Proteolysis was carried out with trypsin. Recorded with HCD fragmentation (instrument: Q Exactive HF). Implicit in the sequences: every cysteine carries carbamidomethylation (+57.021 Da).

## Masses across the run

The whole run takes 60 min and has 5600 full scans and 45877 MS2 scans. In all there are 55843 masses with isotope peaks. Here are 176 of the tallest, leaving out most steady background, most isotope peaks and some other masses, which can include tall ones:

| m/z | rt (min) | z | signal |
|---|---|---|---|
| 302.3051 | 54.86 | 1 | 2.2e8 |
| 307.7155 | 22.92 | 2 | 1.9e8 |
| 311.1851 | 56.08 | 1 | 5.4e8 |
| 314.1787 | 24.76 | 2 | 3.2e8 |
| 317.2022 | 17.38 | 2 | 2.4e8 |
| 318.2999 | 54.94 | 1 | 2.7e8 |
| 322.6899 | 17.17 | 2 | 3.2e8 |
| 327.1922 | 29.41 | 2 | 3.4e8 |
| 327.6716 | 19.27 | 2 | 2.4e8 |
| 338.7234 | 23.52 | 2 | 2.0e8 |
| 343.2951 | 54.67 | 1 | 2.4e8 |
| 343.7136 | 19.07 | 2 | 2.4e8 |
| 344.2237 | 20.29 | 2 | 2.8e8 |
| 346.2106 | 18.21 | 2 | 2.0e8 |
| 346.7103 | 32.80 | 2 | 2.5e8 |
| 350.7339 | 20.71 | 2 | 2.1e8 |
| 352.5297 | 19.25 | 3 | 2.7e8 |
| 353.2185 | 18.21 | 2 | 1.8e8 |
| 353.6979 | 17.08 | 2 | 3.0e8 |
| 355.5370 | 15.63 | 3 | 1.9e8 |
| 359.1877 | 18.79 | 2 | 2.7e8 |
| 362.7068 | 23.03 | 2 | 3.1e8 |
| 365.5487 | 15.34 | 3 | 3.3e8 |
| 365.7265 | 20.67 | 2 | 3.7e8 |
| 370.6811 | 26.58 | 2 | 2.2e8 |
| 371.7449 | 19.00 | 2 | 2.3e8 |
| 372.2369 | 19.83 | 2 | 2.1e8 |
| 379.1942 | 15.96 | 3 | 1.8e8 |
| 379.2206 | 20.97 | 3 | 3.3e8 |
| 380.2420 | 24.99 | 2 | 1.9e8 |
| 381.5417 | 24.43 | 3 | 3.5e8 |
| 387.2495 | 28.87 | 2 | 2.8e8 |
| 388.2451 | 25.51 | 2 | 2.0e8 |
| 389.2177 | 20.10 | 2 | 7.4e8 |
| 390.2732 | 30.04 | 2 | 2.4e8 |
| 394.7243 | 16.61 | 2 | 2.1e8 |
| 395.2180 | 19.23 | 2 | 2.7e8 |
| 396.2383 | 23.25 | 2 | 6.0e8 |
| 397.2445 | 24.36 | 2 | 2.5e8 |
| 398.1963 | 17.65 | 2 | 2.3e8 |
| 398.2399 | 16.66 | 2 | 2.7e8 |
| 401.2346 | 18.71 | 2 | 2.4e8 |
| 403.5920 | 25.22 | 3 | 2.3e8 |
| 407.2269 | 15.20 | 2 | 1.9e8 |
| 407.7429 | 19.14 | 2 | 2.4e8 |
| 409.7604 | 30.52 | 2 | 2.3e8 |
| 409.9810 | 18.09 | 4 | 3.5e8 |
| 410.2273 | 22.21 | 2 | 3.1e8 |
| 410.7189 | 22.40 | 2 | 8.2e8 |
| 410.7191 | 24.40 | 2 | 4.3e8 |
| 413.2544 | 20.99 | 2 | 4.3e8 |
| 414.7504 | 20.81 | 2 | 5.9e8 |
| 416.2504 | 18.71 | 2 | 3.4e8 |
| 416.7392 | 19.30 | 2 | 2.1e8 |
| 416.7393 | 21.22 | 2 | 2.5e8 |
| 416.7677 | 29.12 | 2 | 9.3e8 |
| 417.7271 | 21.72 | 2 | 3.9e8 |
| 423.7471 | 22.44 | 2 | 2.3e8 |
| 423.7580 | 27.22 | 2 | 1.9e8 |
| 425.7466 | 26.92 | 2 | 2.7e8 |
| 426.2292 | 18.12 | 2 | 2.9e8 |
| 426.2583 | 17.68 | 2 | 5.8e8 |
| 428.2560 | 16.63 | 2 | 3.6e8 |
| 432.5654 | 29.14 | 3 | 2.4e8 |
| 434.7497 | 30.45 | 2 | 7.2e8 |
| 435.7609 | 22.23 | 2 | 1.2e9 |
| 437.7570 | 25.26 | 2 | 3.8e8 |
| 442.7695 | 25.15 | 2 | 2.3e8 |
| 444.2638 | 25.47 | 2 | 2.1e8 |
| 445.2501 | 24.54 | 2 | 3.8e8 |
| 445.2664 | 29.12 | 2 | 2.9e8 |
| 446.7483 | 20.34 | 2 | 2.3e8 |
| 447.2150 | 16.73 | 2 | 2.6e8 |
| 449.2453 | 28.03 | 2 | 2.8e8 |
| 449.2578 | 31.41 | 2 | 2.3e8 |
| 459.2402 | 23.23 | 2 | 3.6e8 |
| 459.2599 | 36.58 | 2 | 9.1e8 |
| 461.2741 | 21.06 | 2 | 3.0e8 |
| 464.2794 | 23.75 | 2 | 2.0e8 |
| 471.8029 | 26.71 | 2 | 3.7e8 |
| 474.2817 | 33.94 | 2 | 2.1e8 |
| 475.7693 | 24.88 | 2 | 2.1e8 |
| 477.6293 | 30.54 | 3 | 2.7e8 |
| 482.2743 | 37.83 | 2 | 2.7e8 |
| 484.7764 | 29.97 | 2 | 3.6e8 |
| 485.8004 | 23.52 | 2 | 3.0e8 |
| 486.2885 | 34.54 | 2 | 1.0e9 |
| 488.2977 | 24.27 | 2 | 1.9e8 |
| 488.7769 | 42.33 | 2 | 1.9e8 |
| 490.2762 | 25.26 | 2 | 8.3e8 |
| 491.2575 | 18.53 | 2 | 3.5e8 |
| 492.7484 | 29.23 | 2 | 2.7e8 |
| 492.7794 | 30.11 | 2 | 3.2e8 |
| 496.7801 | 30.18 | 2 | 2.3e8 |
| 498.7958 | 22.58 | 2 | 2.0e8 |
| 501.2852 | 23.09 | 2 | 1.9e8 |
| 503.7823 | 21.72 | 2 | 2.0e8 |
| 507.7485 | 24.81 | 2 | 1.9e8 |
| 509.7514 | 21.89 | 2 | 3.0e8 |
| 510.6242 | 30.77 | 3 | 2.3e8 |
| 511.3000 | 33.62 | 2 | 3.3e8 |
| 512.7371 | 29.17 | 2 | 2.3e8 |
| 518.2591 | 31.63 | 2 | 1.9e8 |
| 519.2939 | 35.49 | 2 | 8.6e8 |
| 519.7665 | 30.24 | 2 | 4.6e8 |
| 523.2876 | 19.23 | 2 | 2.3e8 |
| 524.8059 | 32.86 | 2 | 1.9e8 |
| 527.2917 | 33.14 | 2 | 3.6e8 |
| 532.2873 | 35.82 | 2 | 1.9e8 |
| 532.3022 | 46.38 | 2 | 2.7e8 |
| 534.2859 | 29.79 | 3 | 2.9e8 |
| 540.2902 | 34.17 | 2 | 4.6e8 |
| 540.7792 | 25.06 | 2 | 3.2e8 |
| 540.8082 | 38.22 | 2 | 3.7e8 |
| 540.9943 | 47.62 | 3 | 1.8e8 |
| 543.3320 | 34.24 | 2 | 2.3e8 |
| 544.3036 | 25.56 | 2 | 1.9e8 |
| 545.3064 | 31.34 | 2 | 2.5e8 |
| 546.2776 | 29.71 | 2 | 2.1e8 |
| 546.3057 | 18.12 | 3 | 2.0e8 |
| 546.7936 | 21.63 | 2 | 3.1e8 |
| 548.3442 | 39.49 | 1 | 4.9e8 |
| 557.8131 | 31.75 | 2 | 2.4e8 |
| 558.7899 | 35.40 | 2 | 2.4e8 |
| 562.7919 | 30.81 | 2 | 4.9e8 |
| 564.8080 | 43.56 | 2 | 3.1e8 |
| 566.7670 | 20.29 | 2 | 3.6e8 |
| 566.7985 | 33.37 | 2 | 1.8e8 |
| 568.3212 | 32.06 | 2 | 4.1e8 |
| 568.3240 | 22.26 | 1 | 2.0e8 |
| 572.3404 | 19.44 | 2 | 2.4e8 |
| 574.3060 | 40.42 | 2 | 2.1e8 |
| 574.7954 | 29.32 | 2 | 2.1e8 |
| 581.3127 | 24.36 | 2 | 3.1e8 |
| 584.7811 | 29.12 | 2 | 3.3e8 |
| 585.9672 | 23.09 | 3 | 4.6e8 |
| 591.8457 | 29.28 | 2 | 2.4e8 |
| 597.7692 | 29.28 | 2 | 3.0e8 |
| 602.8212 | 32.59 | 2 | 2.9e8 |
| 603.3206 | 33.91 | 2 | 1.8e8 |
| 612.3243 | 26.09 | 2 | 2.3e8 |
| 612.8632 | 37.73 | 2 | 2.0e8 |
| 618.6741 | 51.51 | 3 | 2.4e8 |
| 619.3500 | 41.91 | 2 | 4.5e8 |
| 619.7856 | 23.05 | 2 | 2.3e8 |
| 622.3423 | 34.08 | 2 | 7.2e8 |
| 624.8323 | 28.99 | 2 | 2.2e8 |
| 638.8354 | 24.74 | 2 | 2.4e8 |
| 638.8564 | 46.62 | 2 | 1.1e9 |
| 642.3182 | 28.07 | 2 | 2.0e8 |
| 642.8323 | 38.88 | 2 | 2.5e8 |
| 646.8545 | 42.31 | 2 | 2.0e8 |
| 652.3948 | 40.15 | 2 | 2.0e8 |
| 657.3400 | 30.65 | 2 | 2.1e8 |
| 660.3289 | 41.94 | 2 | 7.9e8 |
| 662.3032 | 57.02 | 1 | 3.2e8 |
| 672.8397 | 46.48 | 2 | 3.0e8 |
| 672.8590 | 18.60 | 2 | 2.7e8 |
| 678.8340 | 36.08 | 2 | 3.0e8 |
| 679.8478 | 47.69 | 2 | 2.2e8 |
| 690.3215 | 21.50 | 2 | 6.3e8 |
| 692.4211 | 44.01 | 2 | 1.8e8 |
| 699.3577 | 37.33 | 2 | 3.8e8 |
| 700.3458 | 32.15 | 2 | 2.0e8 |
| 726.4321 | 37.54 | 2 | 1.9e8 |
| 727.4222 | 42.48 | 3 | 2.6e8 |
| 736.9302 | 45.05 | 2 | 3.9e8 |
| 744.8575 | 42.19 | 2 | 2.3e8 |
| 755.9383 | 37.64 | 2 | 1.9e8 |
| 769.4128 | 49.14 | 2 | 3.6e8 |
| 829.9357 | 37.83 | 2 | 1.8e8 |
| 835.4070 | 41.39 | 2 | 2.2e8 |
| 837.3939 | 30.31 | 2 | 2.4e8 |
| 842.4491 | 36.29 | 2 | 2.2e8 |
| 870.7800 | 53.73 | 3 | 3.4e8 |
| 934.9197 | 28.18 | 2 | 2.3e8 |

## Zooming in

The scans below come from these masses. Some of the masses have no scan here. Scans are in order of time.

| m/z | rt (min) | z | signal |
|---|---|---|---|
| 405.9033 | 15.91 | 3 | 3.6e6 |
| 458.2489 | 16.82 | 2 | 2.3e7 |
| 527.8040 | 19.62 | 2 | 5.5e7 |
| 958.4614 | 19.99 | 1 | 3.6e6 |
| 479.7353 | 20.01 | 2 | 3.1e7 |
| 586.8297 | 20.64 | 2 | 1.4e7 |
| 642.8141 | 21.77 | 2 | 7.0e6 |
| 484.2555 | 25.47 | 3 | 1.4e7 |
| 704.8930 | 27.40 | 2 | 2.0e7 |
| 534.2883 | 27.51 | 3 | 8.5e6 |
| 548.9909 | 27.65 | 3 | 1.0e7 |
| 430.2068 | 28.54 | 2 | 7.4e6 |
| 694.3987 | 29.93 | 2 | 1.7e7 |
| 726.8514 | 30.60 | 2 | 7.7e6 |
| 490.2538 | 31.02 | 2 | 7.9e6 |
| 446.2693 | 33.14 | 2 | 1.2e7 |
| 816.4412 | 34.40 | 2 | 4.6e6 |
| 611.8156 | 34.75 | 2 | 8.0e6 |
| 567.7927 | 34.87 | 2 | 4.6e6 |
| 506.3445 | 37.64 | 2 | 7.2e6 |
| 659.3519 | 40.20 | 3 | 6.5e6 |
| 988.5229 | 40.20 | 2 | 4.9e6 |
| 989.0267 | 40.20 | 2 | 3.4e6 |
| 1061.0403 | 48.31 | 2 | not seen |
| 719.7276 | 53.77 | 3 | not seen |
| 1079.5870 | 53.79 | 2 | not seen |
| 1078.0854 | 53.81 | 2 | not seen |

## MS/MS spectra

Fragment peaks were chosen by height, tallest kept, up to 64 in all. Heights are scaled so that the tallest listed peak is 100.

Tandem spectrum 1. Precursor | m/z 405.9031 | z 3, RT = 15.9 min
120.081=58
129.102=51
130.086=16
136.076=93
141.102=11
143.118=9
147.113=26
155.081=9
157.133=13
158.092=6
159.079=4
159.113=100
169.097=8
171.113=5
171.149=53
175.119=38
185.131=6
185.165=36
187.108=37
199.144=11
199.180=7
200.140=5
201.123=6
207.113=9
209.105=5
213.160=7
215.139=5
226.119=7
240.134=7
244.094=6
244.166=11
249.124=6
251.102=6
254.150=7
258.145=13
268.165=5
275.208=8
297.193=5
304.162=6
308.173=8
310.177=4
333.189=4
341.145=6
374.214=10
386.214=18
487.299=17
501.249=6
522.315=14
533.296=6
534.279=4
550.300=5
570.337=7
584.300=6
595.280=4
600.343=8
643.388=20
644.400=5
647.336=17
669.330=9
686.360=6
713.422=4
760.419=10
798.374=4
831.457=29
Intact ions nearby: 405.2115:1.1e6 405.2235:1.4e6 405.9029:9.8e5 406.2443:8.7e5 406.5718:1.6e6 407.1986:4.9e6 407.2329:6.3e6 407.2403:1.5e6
Candidates:
#1 VVSVAINEEKK, probability 99%
Marked peaks:
171.15  a2
129.10  y1-H2O
831.46  y7
147.11  y1
647.34  y5
130.09  y1-NH3
258.15  y4-H2O^2
199.14  b2
760.42  y6
275.21  y2
533.30  y4
268.17  b3-H2O
550.30  y10-NH3^2

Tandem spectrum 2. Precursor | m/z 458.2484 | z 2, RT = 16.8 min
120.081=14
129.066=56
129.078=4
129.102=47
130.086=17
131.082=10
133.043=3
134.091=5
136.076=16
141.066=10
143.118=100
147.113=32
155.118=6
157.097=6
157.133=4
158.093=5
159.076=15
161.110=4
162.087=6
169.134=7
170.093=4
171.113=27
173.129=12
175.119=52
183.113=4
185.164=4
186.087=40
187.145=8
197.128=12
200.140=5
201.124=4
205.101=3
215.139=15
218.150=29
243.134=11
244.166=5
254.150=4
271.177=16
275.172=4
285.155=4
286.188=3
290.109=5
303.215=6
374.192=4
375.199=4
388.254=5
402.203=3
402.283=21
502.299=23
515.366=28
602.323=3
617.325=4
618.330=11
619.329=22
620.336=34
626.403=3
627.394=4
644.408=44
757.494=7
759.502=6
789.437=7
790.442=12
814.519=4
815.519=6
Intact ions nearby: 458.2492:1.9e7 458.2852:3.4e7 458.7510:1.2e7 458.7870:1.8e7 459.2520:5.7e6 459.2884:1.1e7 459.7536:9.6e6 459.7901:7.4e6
Candidates:
#1 GAGLDGGGLAK, probability 99%
Marked peaks:
129.07  b2
129.10  y1-H2O
186.09  b3
147.11  y1
218.15  y2
502.30  y6
130.09  y1-NH3
158.09  a3
200.14  y2-H2O
388.25  y4
617.33  y7
201.12  y2-NH3
285.16  internal GGGL
Apparently also in the isolation window: TGIEIVKR/2 at m/z 458.28, with b2 159.08, y1 175.12, y2 303.22, y3 402.28, y4 515.37, y5 644.41, y6 757.49, y7 814.52

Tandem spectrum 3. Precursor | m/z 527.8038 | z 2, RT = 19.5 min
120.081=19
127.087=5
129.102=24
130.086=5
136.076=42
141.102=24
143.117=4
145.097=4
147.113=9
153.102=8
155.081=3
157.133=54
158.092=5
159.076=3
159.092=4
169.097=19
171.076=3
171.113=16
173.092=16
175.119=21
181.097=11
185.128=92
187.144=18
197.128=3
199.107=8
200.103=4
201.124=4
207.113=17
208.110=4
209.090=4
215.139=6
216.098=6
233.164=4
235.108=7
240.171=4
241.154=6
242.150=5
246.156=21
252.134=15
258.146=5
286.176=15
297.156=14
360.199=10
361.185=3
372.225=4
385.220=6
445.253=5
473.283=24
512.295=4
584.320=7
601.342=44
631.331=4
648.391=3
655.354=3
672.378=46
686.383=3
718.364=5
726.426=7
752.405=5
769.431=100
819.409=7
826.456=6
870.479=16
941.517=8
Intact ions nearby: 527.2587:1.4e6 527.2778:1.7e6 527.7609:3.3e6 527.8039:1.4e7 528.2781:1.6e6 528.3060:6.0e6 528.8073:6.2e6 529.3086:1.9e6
Candidates:
#1 LATPAQLNAR, probability 99%
Marked peaks:
769.43  y7
185.13  b2
157.13  a2
672.38  y6
601.34  y5
141.10  internal PA-CO
473.28  y4
175.12  y1
246.16  y2
169.10  internal PA
870.48  y8
171.11  internal TP-CO
173.09  internal AT
286.18  b3
297.16  internal PAQ
181.10  internal TP-H2O
360.20  y3
199.11  internal TP
941.52  y9
584.32  y5-NH3
385.22  y7^2
752.41  y7-NH3
242.15  internal QL
158.09  y1-NH3
145.10  internal AT-CO
200.10  internal AQ
155.08  internal AT-H2O
655.35  y6-NH3

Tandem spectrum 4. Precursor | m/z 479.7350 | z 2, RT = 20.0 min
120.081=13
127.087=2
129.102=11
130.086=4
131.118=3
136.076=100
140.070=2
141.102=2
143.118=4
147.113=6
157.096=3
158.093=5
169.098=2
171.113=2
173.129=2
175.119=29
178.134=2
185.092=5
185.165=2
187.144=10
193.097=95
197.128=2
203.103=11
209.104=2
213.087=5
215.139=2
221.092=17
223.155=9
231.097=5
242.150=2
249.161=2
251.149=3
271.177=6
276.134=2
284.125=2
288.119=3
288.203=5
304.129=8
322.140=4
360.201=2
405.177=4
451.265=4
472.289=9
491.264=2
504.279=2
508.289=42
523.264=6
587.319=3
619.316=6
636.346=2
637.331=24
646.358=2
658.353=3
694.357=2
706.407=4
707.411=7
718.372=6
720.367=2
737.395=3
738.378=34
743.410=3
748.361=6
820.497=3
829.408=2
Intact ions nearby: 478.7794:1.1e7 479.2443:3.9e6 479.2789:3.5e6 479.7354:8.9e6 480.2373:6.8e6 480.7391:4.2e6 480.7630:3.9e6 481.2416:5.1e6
Candidates:
#1 GYTEGYLR, probability 99%
Marked peaks:
136.08  immonium Y
193.10  a2
508.29  y4
738.38  y6
175.12  y1
637.33  y5
221.09  b2
203.10  internal TE-CO
304.13  b3-H2O
271.18  y2-NH3
619.32  y5-H2O
288.20  y2
231.10  internal TE
158.09  y1-NH3
213.09  internal TE-H2O
322.14  b3
451.27  y3
288.12  internal TEG
720.37  y6-H2O
491.26  y4-NH3
Apparently also in the isolation window: GYTLYGQR/2 at m/z 479.24, with y3 360.20, y4 523.26, y5 636.35, y6 737.40

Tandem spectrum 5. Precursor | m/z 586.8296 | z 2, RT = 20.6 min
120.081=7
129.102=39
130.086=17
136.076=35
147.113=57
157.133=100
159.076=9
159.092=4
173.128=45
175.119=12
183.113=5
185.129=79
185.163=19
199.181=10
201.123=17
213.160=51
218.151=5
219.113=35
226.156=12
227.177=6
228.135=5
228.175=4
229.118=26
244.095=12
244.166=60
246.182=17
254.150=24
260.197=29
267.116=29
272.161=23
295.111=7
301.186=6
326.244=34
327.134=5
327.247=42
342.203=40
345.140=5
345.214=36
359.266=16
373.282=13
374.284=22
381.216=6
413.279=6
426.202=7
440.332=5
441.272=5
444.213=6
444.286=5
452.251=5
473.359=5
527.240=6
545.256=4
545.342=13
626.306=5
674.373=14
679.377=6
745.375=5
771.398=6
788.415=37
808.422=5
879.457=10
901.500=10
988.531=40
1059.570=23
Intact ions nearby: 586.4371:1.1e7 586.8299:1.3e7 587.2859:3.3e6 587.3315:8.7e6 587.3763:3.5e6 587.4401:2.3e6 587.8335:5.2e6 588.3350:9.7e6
Candidates:
#1 IASLNETVTPK, probability 99%
Marked peaks:
157.13  a2
185.13  b2
244.17  y2
147.11  y1
173.13  internal SL-CO
988.53  y9
129.10  y1-H2O
788.42  y7
345.21  y3
254.15  b3-H2O
272.16  b3
1059.57  y10
201.12  internal SL
130.09  y1-NH3
674.37  y6
226.16  y2-H2O
244.10  internal NE
901.50  y8
159.08  internal AS
228.14  internal LN
183.11  internal SL-H2O
345.14  internal NET
444.29  y4

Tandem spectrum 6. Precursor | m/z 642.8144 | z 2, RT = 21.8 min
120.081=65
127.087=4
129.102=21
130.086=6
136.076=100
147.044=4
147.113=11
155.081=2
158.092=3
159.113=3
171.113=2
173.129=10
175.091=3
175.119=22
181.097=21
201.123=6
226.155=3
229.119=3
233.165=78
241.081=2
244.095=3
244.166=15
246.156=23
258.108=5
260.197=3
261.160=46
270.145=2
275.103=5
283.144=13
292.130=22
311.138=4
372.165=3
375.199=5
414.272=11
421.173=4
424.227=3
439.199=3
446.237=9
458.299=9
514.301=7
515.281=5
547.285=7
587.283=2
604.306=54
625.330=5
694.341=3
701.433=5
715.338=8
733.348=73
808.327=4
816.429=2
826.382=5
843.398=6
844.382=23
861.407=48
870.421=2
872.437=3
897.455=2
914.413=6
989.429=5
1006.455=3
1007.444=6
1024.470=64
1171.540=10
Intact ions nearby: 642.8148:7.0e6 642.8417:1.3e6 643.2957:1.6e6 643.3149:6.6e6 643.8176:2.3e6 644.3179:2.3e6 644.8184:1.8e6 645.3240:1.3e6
Candidates:
#1 LFYQEGTAEAR, probability 99%
Marked peaks:
136.08  immonium Y
233.17  a2
733.35  y7
120.08  immonium F
1024.47  y9
604.31  y6
861.41  y8
261.16  b2
246.16  y2
844.38  y8-NH3
175.12  y1
292.13  internal YQ
283.14  internal FY-CO
1171.54  y10
446.24  y4
715.34  y7-H2O
547.29  y5
843.40  y8-H2O
1007.44  y9-NH3
258.11  internal QE
375.20  y3
421.17  internal YQE
311.14  internal FY
158.09  y1-NH3
424.23  b3
1006.46  y9-H2O
439.20  internal FYQ
587.28  y6-NH3

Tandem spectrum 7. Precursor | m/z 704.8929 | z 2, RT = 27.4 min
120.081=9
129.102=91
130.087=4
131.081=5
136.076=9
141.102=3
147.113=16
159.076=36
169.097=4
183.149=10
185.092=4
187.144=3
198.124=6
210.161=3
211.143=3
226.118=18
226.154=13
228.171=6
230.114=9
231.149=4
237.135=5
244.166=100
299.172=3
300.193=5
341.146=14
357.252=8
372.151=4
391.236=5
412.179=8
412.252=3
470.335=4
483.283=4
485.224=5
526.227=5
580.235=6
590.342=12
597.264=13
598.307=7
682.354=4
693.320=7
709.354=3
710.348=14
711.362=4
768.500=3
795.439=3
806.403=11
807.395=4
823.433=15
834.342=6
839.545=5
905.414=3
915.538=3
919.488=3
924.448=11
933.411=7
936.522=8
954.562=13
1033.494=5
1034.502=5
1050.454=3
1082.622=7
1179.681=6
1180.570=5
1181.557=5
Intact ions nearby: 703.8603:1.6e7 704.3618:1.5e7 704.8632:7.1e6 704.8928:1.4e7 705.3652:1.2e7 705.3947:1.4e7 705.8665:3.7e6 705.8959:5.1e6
Candidates:
#1 TGAPQDANAILIPK, probability 99%
Marked peaks:
244.17  y2
129.10  y1-H2O
159.08  b2
226.12  internal GAP
147.11  y1
341.15  internal PQD
954.56  y9
226.15  y2-H2O
597.26  internal PQDANA
590.34  y11^2
230.11  b3
357.25  y3
1082.62  y10
1179.68  y11
131.08  a2
526.23  internal PQDAN
839.55  y8
130.09  y1-NH3
470.34  y4
372.15  internal DANA
299.17  internal NAI
768.50  y7

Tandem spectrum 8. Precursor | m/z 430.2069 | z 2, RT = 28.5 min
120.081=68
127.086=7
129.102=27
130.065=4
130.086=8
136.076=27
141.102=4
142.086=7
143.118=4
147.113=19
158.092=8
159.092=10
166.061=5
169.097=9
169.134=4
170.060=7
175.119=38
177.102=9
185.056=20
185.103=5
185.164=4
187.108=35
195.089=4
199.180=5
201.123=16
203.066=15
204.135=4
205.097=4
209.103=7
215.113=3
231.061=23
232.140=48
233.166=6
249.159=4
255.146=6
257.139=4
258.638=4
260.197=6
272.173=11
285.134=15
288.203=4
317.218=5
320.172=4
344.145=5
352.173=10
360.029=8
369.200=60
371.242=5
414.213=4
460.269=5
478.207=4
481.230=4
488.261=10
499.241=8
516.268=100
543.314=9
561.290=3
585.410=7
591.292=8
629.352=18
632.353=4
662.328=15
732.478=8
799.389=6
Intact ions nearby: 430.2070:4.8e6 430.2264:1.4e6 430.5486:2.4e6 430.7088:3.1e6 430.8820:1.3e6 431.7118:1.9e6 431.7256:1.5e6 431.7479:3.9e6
Candidates:
#1 DDIFHGR, probability 98%
Marked peaks:
516.27  y4
120.08  immonium F
369.20  y3
232.14  y2
175.12  y1
231.06  b2
629.35  y5
285.13  internal FH
203.07  a2
352.17  y3-NH3
158.09  y1-NH3
499.24  y4-NH3
344.15  b3
195.09  internal HG
258.64  y4^2
257.14  internal FH-CO
215.11  y2-NH3

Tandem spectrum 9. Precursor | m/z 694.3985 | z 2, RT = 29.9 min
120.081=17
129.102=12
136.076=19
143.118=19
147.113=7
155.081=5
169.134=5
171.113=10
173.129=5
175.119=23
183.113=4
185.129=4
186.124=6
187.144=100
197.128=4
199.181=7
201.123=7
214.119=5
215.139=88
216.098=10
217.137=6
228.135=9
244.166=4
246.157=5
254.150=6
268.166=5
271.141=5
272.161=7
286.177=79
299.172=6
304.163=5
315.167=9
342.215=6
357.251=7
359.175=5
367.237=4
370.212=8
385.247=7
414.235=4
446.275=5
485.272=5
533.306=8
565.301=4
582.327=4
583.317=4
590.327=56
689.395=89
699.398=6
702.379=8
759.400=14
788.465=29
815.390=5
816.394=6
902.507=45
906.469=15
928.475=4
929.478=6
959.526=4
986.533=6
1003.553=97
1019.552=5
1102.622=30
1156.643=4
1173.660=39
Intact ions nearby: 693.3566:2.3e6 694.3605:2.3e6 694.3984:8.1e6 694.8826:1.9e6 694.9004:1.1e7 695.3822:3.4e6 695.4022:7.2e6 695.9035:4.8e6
Candidates:
#1 TLAVTNVVGSSIAR, probability 99%
Marked peaks:
187.14  a2
1003.55  y10
689.40  y7
215.14  b2
286.18  b3
590.33  y6
902.51  y9
1173.66  y12
1102.62  y11
788.47  y8
175.12  y1
143.12  internal AV-CO
171.11  internal AV
216.10  internal TN
315.17  internal VTN
533.31  y5
357.25  a4
201.12  internal VT
272.16  internal AVT
385.25  b4
186.12  internal NV-CO
254.15  internal AVT-H2O
342.22  y3-NH3
986.53  y10-NH3
699.40  b7
214.12  internal NV
173.13  internal VT-CO
446.28  y4
268.17  b3-H2O
246.16  y2
1156.64  y12-NH3
197.13  b2-H2O
414.24  internal VTNV
185.13  internal LA
582.33  b6-H2O
183.11  internal VT-H2O
367.24  b4-H2O

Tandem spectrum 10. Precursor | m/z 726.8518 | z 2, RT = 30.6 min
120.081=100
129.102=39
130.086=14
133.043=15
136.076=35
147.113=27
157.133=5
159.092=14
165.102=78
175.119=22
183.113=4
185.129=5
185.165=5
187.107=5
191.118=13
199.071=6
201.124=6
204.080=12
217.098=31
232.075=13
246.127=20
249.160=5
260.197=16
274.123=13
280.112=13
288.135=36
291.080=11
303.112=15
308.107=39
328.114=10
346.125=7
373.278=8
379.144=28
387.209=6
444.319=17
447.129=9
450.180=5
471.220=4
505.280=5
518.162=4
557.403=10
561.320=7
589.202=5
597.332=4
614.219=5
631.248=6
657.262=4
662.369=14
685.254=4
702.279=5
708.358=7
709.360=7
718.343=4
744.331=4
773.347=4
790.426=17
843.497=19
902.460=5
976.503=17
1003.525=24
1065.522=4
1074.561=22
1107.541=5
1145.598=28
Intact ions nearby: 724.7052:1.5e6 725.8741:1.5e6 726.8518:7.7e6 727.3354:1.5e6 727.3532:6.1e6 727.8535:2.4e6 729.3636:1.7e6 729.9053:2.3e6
Candidates:
#1 FCAACGNDIALLK, probability 99%
Marked peaks:
120.08  immonium F
308.11  b2
129.10  y1-H2O
1145.60  y11
379.14  b3
147.11  y1
1003.53  y9
1074.56  y10
843.50  y8
444.32  y4
260.20  y2
133.04  immonium C(cam)
303.11  internal CAA
130.09  y1-NH3
280.11  a2
557.40  y5
447.13  internal CGND
373.28  y3
450.18  b4
718.34  p-NH3^2

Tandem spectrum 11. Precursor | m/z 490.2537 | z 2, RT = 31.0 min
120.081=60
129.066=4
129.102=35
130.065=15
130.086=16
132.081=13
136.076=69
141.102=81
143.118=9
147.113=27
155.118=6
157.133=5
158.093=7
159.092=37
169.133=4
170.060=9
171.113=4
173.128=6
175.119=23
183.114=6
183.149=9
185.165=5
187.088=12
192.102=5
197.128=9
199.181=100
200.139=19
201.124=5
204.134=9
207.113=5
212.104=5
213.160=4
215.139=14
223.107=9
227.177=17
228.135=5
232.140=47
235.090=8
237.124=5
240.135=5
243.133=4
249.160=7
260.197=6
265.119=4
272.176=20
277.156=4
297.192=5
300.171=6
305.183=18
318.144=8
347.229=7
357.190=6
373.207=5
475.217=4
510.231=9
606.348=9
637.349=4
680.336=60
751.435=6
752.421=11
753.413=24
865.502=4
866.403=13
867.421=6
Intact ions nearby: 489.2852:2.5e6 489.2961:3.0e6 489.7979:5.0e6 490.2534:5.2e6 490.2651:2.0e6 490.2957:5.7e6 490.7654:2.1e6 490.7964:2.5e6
Candidates:
#1 IWGIYDGR, probability 99%
Marked peaks:
136.08  immonium Y
680.34  y6
232.14  y2
159.09  immonium W
175.12  y1
272.18  a2
510.23  y4
158.09  y1-NH3
300.17  b2
357.19  b3

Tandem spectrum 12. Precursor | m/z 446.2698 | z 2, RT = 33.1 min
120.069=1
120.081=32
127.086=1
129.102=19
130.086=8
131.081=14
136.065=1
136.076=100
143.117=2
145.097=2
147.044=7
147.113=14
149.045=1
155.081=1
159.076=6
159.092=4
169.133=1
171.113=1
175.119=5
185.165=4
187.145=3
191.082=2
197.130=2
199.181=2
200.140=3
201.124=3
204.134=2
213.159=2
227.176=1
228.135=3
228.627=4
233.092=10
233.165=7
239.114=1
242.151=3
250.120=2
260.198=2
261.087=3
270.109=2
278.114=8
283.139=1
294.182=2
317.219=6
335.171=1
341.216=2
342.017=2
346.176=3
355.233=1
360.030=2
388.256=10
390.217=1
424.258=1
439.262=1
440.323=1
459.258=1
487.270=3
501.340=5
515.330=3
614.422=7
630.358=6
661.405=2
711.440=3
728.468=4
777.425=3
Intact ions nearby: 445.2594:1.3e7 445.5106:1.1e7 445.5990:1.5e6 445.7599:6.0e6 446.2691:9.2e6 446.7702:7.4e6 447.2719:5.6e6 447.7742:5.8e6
Candidates:
#1 YNLLAGLK, probability 99%
Marked peaks:
136.08  immonium Y
129.10  y1-H2O
147.11  y1
388.26  y4
130.09  y1-NH3
278.11  b2
614.42  y6
317.22  y3
501.34  y5
728.47  y7
261.09  b2-NH3
242.15  internal LAG
200.14  internal NL-CO
228.14  internal NL
711.44  y7-NH3
199.18  internal LL-CO
260.20  y2
250.12  a2
143.12  internal GL-CO
341.22  internal NLL
227.18  internal LL
171.11  internal GL
355.23  internal LLAG

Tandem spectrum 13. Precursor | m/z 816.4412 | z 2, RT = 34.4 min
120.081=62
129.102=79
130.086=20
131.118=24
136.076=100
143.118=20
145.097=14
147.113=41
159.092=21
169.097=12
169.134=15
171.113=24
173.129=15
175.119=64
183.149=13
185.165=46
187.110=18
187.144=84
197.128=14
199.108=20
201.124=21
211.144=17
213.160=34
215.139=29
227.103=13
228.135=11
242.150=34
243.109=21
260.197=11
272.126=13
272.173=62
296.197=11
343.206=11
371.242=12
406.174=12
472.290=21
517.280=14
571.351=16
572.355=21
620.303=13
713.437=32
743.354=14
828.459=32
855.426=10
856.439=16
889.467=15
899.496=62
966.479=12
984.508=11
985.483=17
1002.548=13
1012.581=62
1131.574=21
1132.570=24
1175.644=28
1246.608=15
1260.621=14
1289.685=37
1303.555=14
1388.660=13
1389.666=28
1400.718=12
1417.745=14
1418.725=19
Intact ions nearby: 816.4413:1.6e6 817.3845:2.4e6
Candidates:
#1 TIQNYLADQITVPR, probability 99%
Marked peaks:
136.08  immonium Y
187.14  a2
175.12  y1
272.17  y2
899.50  y8
1012.58  y9
1289.69  y11
242.15  internal IQ
828.46  y7
713.44  y6
215.14  b2
1175.64  y10
201.12  internal TV
243.11  internal QN
472.29  y4
173.13  internal TV-CO
197.13  b2-H2O
1417.75  y12
620.30  b5
371.24  y3
1400.72  y12-NH3
406.17  internal QNY

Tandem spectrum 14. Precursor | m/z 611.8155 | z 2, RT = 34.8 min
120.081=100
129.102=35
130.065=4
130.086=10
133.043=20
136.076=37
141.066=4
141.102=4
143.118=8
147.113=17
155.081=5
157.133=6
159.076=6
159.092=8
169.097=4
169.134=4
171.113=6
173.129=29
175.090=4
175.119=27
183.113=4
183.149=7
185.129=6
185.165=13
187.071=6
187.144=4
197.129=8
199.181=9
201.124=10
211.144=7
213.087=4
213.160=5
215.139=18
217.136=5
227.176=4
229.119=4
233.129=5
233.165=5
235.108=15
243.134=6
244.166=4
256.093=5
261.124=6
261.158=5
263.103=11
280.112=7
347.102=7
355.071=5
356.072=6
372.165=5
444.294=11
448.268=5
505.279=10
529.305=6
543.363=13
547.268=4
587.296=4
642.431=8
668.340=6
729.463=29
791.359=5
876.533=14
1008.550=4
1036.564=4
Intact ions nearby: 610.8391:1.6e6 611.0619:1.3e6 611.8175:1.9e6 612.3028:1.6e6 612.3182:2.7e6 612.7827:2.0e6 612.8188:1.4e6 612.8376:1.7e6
Candidates:
#1 ADCFSVVGLVR, probability 99%
Marked peaks:
120.08  immonium F
729.46  y7
175.12  y1
133.04  immonium C(cam)
876.53  y8
543.36  y5
444.29  y4
642.43  y6
347.10  b3
187.07  b2
159.08  a2
1036.56  y9

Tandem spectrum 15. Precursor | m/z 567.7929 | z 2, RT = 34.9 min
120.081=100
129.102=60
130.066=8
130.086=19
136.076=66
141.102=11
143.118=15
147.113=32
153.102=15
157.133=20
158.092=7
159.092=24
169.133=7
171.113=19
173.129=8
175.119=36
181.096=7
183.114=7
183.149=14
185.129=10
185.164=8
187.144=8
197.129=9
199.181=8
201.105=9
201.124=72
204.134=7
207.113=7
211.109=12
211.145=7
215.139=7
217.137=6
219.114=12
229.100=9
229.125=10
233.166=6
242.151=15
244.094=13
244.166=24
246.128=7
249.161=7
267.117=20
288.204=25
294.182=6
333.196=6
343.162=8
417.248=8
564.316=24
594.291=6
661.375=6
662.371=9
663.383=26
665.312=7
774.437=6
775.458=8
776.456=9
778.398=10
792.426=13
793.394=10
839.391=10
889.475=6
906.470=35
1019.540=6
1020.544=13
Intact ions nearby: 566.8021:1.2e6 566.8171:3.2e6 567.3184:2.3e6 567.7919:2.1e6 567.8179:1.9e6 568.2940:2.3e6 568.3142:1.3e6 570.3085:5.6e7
Candidates:
#1 DINEVFEIR, probability 99%
Marked peaks:
120.08  immonium F
201.12  a2
175.12  y1
906.47  y7
663.38  y5
288.20  y2
564.32  y4
792.43  y6
211.11  b2-H2O
343.16  b3
417.25  y3
158.09  y1-NH3

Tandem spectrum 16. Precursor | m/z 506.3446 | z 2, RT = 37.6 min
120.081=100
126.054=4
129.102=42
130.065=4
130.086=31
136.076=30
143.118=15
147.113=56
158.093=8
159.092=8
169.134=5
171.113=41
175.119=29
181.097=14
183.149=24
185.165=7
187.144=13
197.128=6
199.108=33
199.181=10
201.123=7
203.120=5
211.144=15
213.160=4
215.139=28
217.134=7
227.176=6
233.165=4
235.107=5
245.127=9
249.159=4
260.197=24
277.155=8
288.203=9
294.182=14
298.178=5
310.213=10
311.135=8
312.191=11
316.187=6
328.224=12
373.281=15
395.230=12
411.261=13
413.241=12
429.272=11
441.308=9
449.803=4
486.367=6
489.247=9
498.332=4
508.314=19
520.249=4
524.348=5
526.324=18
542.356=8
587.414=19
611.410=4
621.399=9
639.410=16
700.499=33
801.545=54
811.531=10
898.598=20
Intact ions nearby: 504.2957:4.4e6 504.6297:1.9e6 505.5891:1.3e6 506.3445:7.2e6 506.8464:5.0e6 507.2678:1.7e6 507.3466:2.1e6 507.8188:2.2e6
Candidates:
#1 GLILELLLK, probability 95%
Marked peaks:
147.11  y1
129.10  y1-H2O
171.11  b2
130.09  y1-NH3
260.20  y2
508.31  b5-H2O
526.32  b5
639.41  b6
373.28  y3
143.12  a2
621.40  b6-H2O
486.37  y4
498.33  a5
611.41  a6

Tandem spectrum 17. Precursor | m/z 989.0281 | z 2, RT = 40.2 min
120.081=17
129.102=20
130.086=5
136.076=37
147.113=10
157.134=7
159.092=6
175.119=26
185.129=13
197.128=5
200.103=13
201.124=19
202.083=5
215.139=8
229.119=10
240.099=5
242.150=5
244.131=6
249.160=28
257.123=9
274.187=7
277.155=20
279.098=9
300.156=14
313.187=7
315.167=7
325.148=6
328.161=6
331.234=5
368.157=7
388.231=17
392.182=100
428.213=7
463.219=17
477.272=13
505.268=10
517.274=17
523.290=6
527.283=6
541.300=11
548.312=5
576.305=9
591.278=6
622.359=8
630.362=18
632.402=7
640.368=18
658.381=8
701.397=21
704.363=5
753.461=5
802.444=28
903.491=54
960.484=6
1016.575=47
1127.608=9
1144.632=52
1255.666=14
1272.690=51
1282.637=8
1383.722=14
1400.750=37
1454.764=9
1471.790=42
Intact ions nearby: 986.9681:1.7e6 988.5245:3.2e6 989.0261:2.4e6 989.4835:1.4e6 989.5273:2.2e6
Candidates:
#1 LYDIAQQQLTTALENVR as its M+1 isotope, probability 99%
Marked peaks:
392.18  b3
903.49  y8
1144.63  y10
1272.69  y11
1016.58  y9
1471.79  y13
1400.75  y12
136.08  immonium Y
802.44  y7
249.16  a2
175.12  y1
701.40  y6
277.16  b2
201.12  internal DI-CO
630.36  y5
517.27  y4
463.22  internal YDIA
388.23  y3
1255.67  y11-NH3
300.16  internal DIA
1383.72  y12-NH3
477.27  a4
200.10  internal AQ
185.13  internal IA
229.12  internal DI
505.27  b4
576.31  b5
279.10  internal YD
1127.61  y10-NH3
1454.76  y13-NH3
257.12  internal QQ
215.14  internal LT
428.21  internal DIAQ
313.19  internal IAQ
157.13  internal IA-CO
274.19  y2
960.48  b8
328.16  internal AQQ
548.31  a5
197.13  internal LT-H2O
242.15  internal QL
704.36  b6

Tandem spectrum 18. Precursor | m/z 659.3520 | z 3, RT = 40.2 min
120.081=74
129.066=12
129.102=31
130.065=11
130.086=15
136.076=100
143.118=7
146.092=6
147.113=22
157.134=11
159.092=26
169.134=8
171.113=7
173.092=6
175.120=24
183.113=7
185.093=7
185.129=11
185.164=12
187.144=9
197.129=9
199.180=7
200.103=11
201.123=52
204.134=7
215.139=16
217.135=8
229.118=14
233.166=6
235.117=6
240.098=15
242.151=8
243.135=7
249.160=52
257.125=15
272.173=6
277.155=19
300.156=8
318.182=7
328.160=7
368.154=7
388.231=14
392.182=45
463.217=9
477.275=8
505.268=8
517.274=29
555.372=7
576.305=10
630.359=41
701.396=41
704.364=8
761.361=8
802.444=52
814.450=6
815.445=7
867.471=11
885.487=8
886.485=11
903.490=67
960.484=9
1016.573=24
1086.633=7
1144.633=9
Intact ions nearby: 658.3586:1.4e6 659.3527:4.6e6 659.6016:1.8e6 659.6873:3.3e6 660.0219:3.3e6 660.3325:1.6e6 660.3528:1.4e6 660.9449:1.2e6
Candidates:
#1 LYDIAQQQLTTALENVR, probability 99%
Marked peaks:
136.08  immonium Y
903.49  y8
802.44  y7
201.12  internal DI-CO
249.16  a2
392.18  b3
630.36  y5
701.40  y6
517.27  y4
175.12  y1
1016.57  y9
277.16  b2
215.14  internal LT
257.13  internal QQ
388.23  y3
229.12  internal DI
185.13  internal IA
157.13  internal IA-CO
200.10  internal AQ
576.31  b5
187.14  internal LT-CO
960.48  b8
1144.63  y10
463.22  internal YDIA
197.13  internal LT-H2O
300.16  internal DIA
505.27  b4
477.28  a4
885.49  y8-H2O
242.15  internal QL
704.36  b6
243.14  internal LE
328.16  internal AQQ
173.09  internal TA

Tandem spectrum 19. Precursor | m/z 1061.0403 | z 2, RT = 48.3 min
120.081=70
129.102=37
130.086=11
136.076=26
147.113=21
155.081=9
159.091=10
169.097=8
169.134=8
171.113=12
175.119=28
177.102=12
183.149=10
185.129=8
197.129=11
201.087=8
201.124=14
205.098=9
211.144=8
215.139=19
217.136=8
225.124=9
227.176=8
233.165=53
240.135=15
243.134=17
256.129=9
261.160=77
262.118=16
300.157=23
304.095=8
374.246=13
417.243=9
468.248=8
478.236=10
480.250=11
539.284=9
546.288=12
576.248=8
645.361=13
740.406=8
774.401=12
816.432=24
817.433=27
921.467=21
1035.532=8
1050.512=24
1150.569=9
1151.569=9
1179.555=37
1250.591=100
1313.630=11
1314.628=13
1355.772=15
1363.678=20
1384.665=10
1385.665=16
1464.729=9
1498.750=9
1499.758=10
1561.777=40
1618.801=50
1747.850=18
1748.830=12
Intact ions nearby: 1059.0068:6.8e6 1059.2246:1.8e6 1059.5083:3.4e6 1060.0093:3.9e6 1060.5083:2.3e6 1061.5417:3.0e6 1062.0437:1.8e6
Candidates:
#1 LFLEGPTIAEEFEVELER, probability 99%
Marked peaks:
1250.59  y10
261.16  b2
120.08  immonium F
233.17  a2
1618.80  y14
1561.78  y13
1179.56  y9
175.12  y1
1050.51  y8
300.16  internal LEG
921.47  y7
1363.68  y11
215.14  internal TI
1747.85  y15
243.13  internal LE
374.25  b3
645.36  y5
774.40  y6
546.29  y4
197.13  internal TI-H2O
256.13  internal GPT
1464.73  y12
225.12  internal LE-H2O
417.24  y3
155.08  internal GP
201.09  internal AE
185.13  internal IA
740.41  b7-H2O

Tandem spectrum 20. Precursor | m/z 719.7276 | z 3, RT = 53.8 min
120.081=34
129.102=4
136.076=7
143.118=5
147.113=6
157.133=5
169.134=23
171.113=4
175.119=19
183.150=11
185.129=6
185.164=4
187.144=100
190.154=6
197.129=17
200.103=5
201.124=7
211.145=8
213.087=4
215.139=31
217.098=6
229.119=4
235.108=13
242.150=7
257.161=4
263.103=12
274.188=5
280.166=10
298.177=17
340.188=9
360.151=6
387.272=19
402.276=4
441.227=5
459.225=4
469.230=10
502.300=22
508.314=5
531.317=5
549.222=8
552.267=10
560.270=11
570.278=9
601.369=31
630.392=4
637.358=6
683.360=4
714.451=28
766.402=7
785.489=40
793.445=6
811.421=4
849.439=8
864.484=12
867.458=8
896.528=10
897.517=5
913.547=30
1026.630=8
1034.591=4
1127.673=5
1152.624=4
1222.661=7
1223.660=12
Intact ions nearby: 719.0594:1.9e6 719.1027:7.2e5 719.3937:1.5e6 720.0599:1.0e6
Candidates:
#1 FDPVTPLEETLQALVDIVR as its M+2 isotope, probability 99%
Marked peaks:
785.49  y7
120.08  immonium F
601.37  y5
913.55  y8
714.45  y6
502.30  y4
387.27  y3
175.12  y1
298.18  internal PVT
235.11  a2
263.10  b2
560.27  b5
469.23  internal PLEE
896.53  y8-NH3
280.17  internal PVT-H2O
340.19  internal PLE
570.28  internal PLEET
1026.63  y9
637.36  internal PVTPLE
1127.67  y10
274.19  y2
508.31  internal PVTPL
459.23  b4
257.16  y2-NH3
683.36  internal PLEETL

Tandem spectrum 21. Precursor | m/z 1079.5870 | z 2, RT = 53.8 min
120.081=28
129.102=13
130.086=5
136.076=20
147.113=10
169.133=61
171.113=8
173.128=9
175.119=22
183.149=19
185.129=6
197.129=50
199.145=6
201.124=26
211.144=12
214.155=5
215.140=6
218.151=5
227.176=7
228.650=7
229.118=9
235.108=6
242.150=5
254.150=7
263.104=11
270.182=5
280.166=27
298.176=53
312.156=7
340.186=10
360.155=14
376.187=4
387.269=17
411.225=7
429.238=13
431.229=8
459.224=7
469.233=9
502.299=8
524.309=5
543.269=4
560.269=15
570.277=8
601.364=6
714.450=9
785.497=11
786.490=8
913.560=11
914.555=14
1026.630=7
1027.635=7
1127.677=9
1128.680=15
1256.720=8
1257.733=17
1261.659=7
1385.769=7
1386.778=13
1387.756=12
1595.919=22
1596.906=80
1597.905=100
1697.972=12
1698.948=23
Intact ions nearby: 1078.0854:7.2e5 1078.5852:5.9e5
Candidates:
#1 FDPVTPLEETLQALVDIVR as its M+3 isotope, probability 99%
Marked peaks:
298.18  internal PVT
120.08  immonium F
280.17  internal PVT-H2O
1595.92  y14
175.12  y1
1257.73  y11 isotope
387.27  y3
1128.68  y10 isotope
560.27  b5
360.16  b3
914.56  y8 isotope
1386.78  y12 isotope
913.56  y8
785.50  y7
263.10  b2
340.19  internal PLE
469.23  internal PLEE
1127.68  y10
714.45  y6
431.23  a4
502.30  y4
570.28  internal PLEET
1256.72  y11
459.22  b4
1026.63  y9
1027.64  y9 isotope
312.16  internal DPV
1385.77  y12
601.36  y5
235.11  a2

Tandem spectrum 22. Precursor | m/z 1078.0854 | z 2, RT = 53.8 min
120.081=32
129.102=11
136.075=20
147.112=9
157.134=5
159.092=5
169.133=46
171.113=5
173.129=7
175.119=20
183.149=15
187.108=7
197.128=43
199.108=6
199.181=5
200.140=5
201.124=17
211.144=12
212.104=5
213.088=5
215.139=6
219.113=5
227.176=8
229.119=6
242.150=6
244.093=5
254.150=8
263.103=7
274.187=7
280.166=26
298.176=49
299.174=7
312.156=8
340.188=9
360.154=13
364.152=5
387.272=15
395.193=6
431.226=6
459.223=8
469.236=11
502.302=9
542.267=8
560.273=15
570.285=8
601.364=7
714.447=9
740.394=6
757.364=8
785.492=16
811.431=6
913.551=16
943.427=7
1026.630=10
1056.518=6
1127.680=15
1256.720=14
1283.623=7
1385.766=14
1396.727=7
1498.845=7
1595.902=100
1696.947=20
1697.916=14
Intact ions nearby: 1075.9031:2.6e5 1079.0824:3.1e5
Candidates:
#1 FDPVTPLEETLQALVDIVR, probability 99%
Marked peaks:
1595.90  y14
298.18  internal PVT
169.13  internal PV-CO
197.13  internal PV
120.08  immonium F
280.17  internal PVT-H2O
175.12  y1
1696.95  y15
201.12  internal VT
785.49  y7
913.55  y8
183.15  internal PL-CO
1127.68  y10
560.27  b5
387.27  y3
1385.77  y12
1256.72  y11
360.15  b3
211.14  internal PL
1026.63  y9
340.19  internal PLE
502.30  y4
714.45  y6
459.22  b4
542.27  b5-H2O
312.16  internal DPV
1498.85  y13
601.36  y5
274.19  y2
263.10  b2
173.13  internal VT-CO
215.14  internal TL
242.15  internal LQ
431.23  a4
199.11  internal TP
229.12  internal DI
171.11  internal TP-CO
213.09  internal DP

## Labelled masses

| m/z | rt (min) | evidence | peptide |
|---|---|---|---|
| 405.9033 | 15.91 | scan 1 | VVSVAINEEKK |
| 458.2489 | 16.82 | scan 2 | GAGLDGGGLAK |
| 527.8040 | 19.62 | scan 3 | LATPAQLNAR |
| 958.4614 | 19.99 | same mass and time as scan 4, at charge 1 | GYTEGYLR |
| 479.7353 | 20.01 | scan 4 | GYTEGYLR |
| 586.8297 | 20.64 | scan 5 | IASLNETVTPK |
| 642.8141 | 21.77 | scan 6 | LFYQEGTAEAR |
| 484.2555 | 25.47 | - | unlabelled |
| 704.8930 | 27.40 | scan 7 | TGAPQDANAILIPK |
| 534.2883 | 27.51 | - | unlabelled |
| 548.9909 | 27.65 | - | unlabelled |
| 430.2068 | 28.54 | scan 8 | DDIFHGR |
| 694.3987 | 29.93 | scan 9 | TLAVTNVVGSSIAR |
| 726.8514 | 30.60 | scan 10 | FCAACGNDIALLK |
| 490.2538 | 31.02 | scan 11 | IWGIYDGR |
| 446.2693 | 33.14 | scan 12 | YNLLAGLK |
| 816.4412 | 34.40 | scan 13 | TIQNYLADQITVPR |
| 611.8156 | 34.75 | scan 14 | ADCFSVVGLVR |
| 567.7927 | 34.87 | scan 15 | DINEVFEIR |
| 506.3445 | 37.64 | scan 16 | GLILELLLK |
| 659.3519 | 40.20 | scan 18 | LYDIAQQQLTTALENVR |
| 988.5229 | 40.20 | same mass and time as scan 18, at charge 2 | LYDIAQQQLTTALENVR |
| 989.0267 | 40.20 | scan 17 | LYDIAQQQLTTALENVR as its M+1 isotope |
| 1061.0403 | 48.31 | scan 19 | LFLEGPTIAEEFEVELER |
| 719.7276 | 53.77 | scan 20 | FDPVTPLEETLQALVDIVR as its M+2 isotope |
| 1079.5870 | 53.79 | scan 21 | FDPVTPLEETLQALVDIVR as its M+3 isotope |
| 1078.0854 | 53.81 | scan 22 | FDPVTPLEETLQALVDIVR |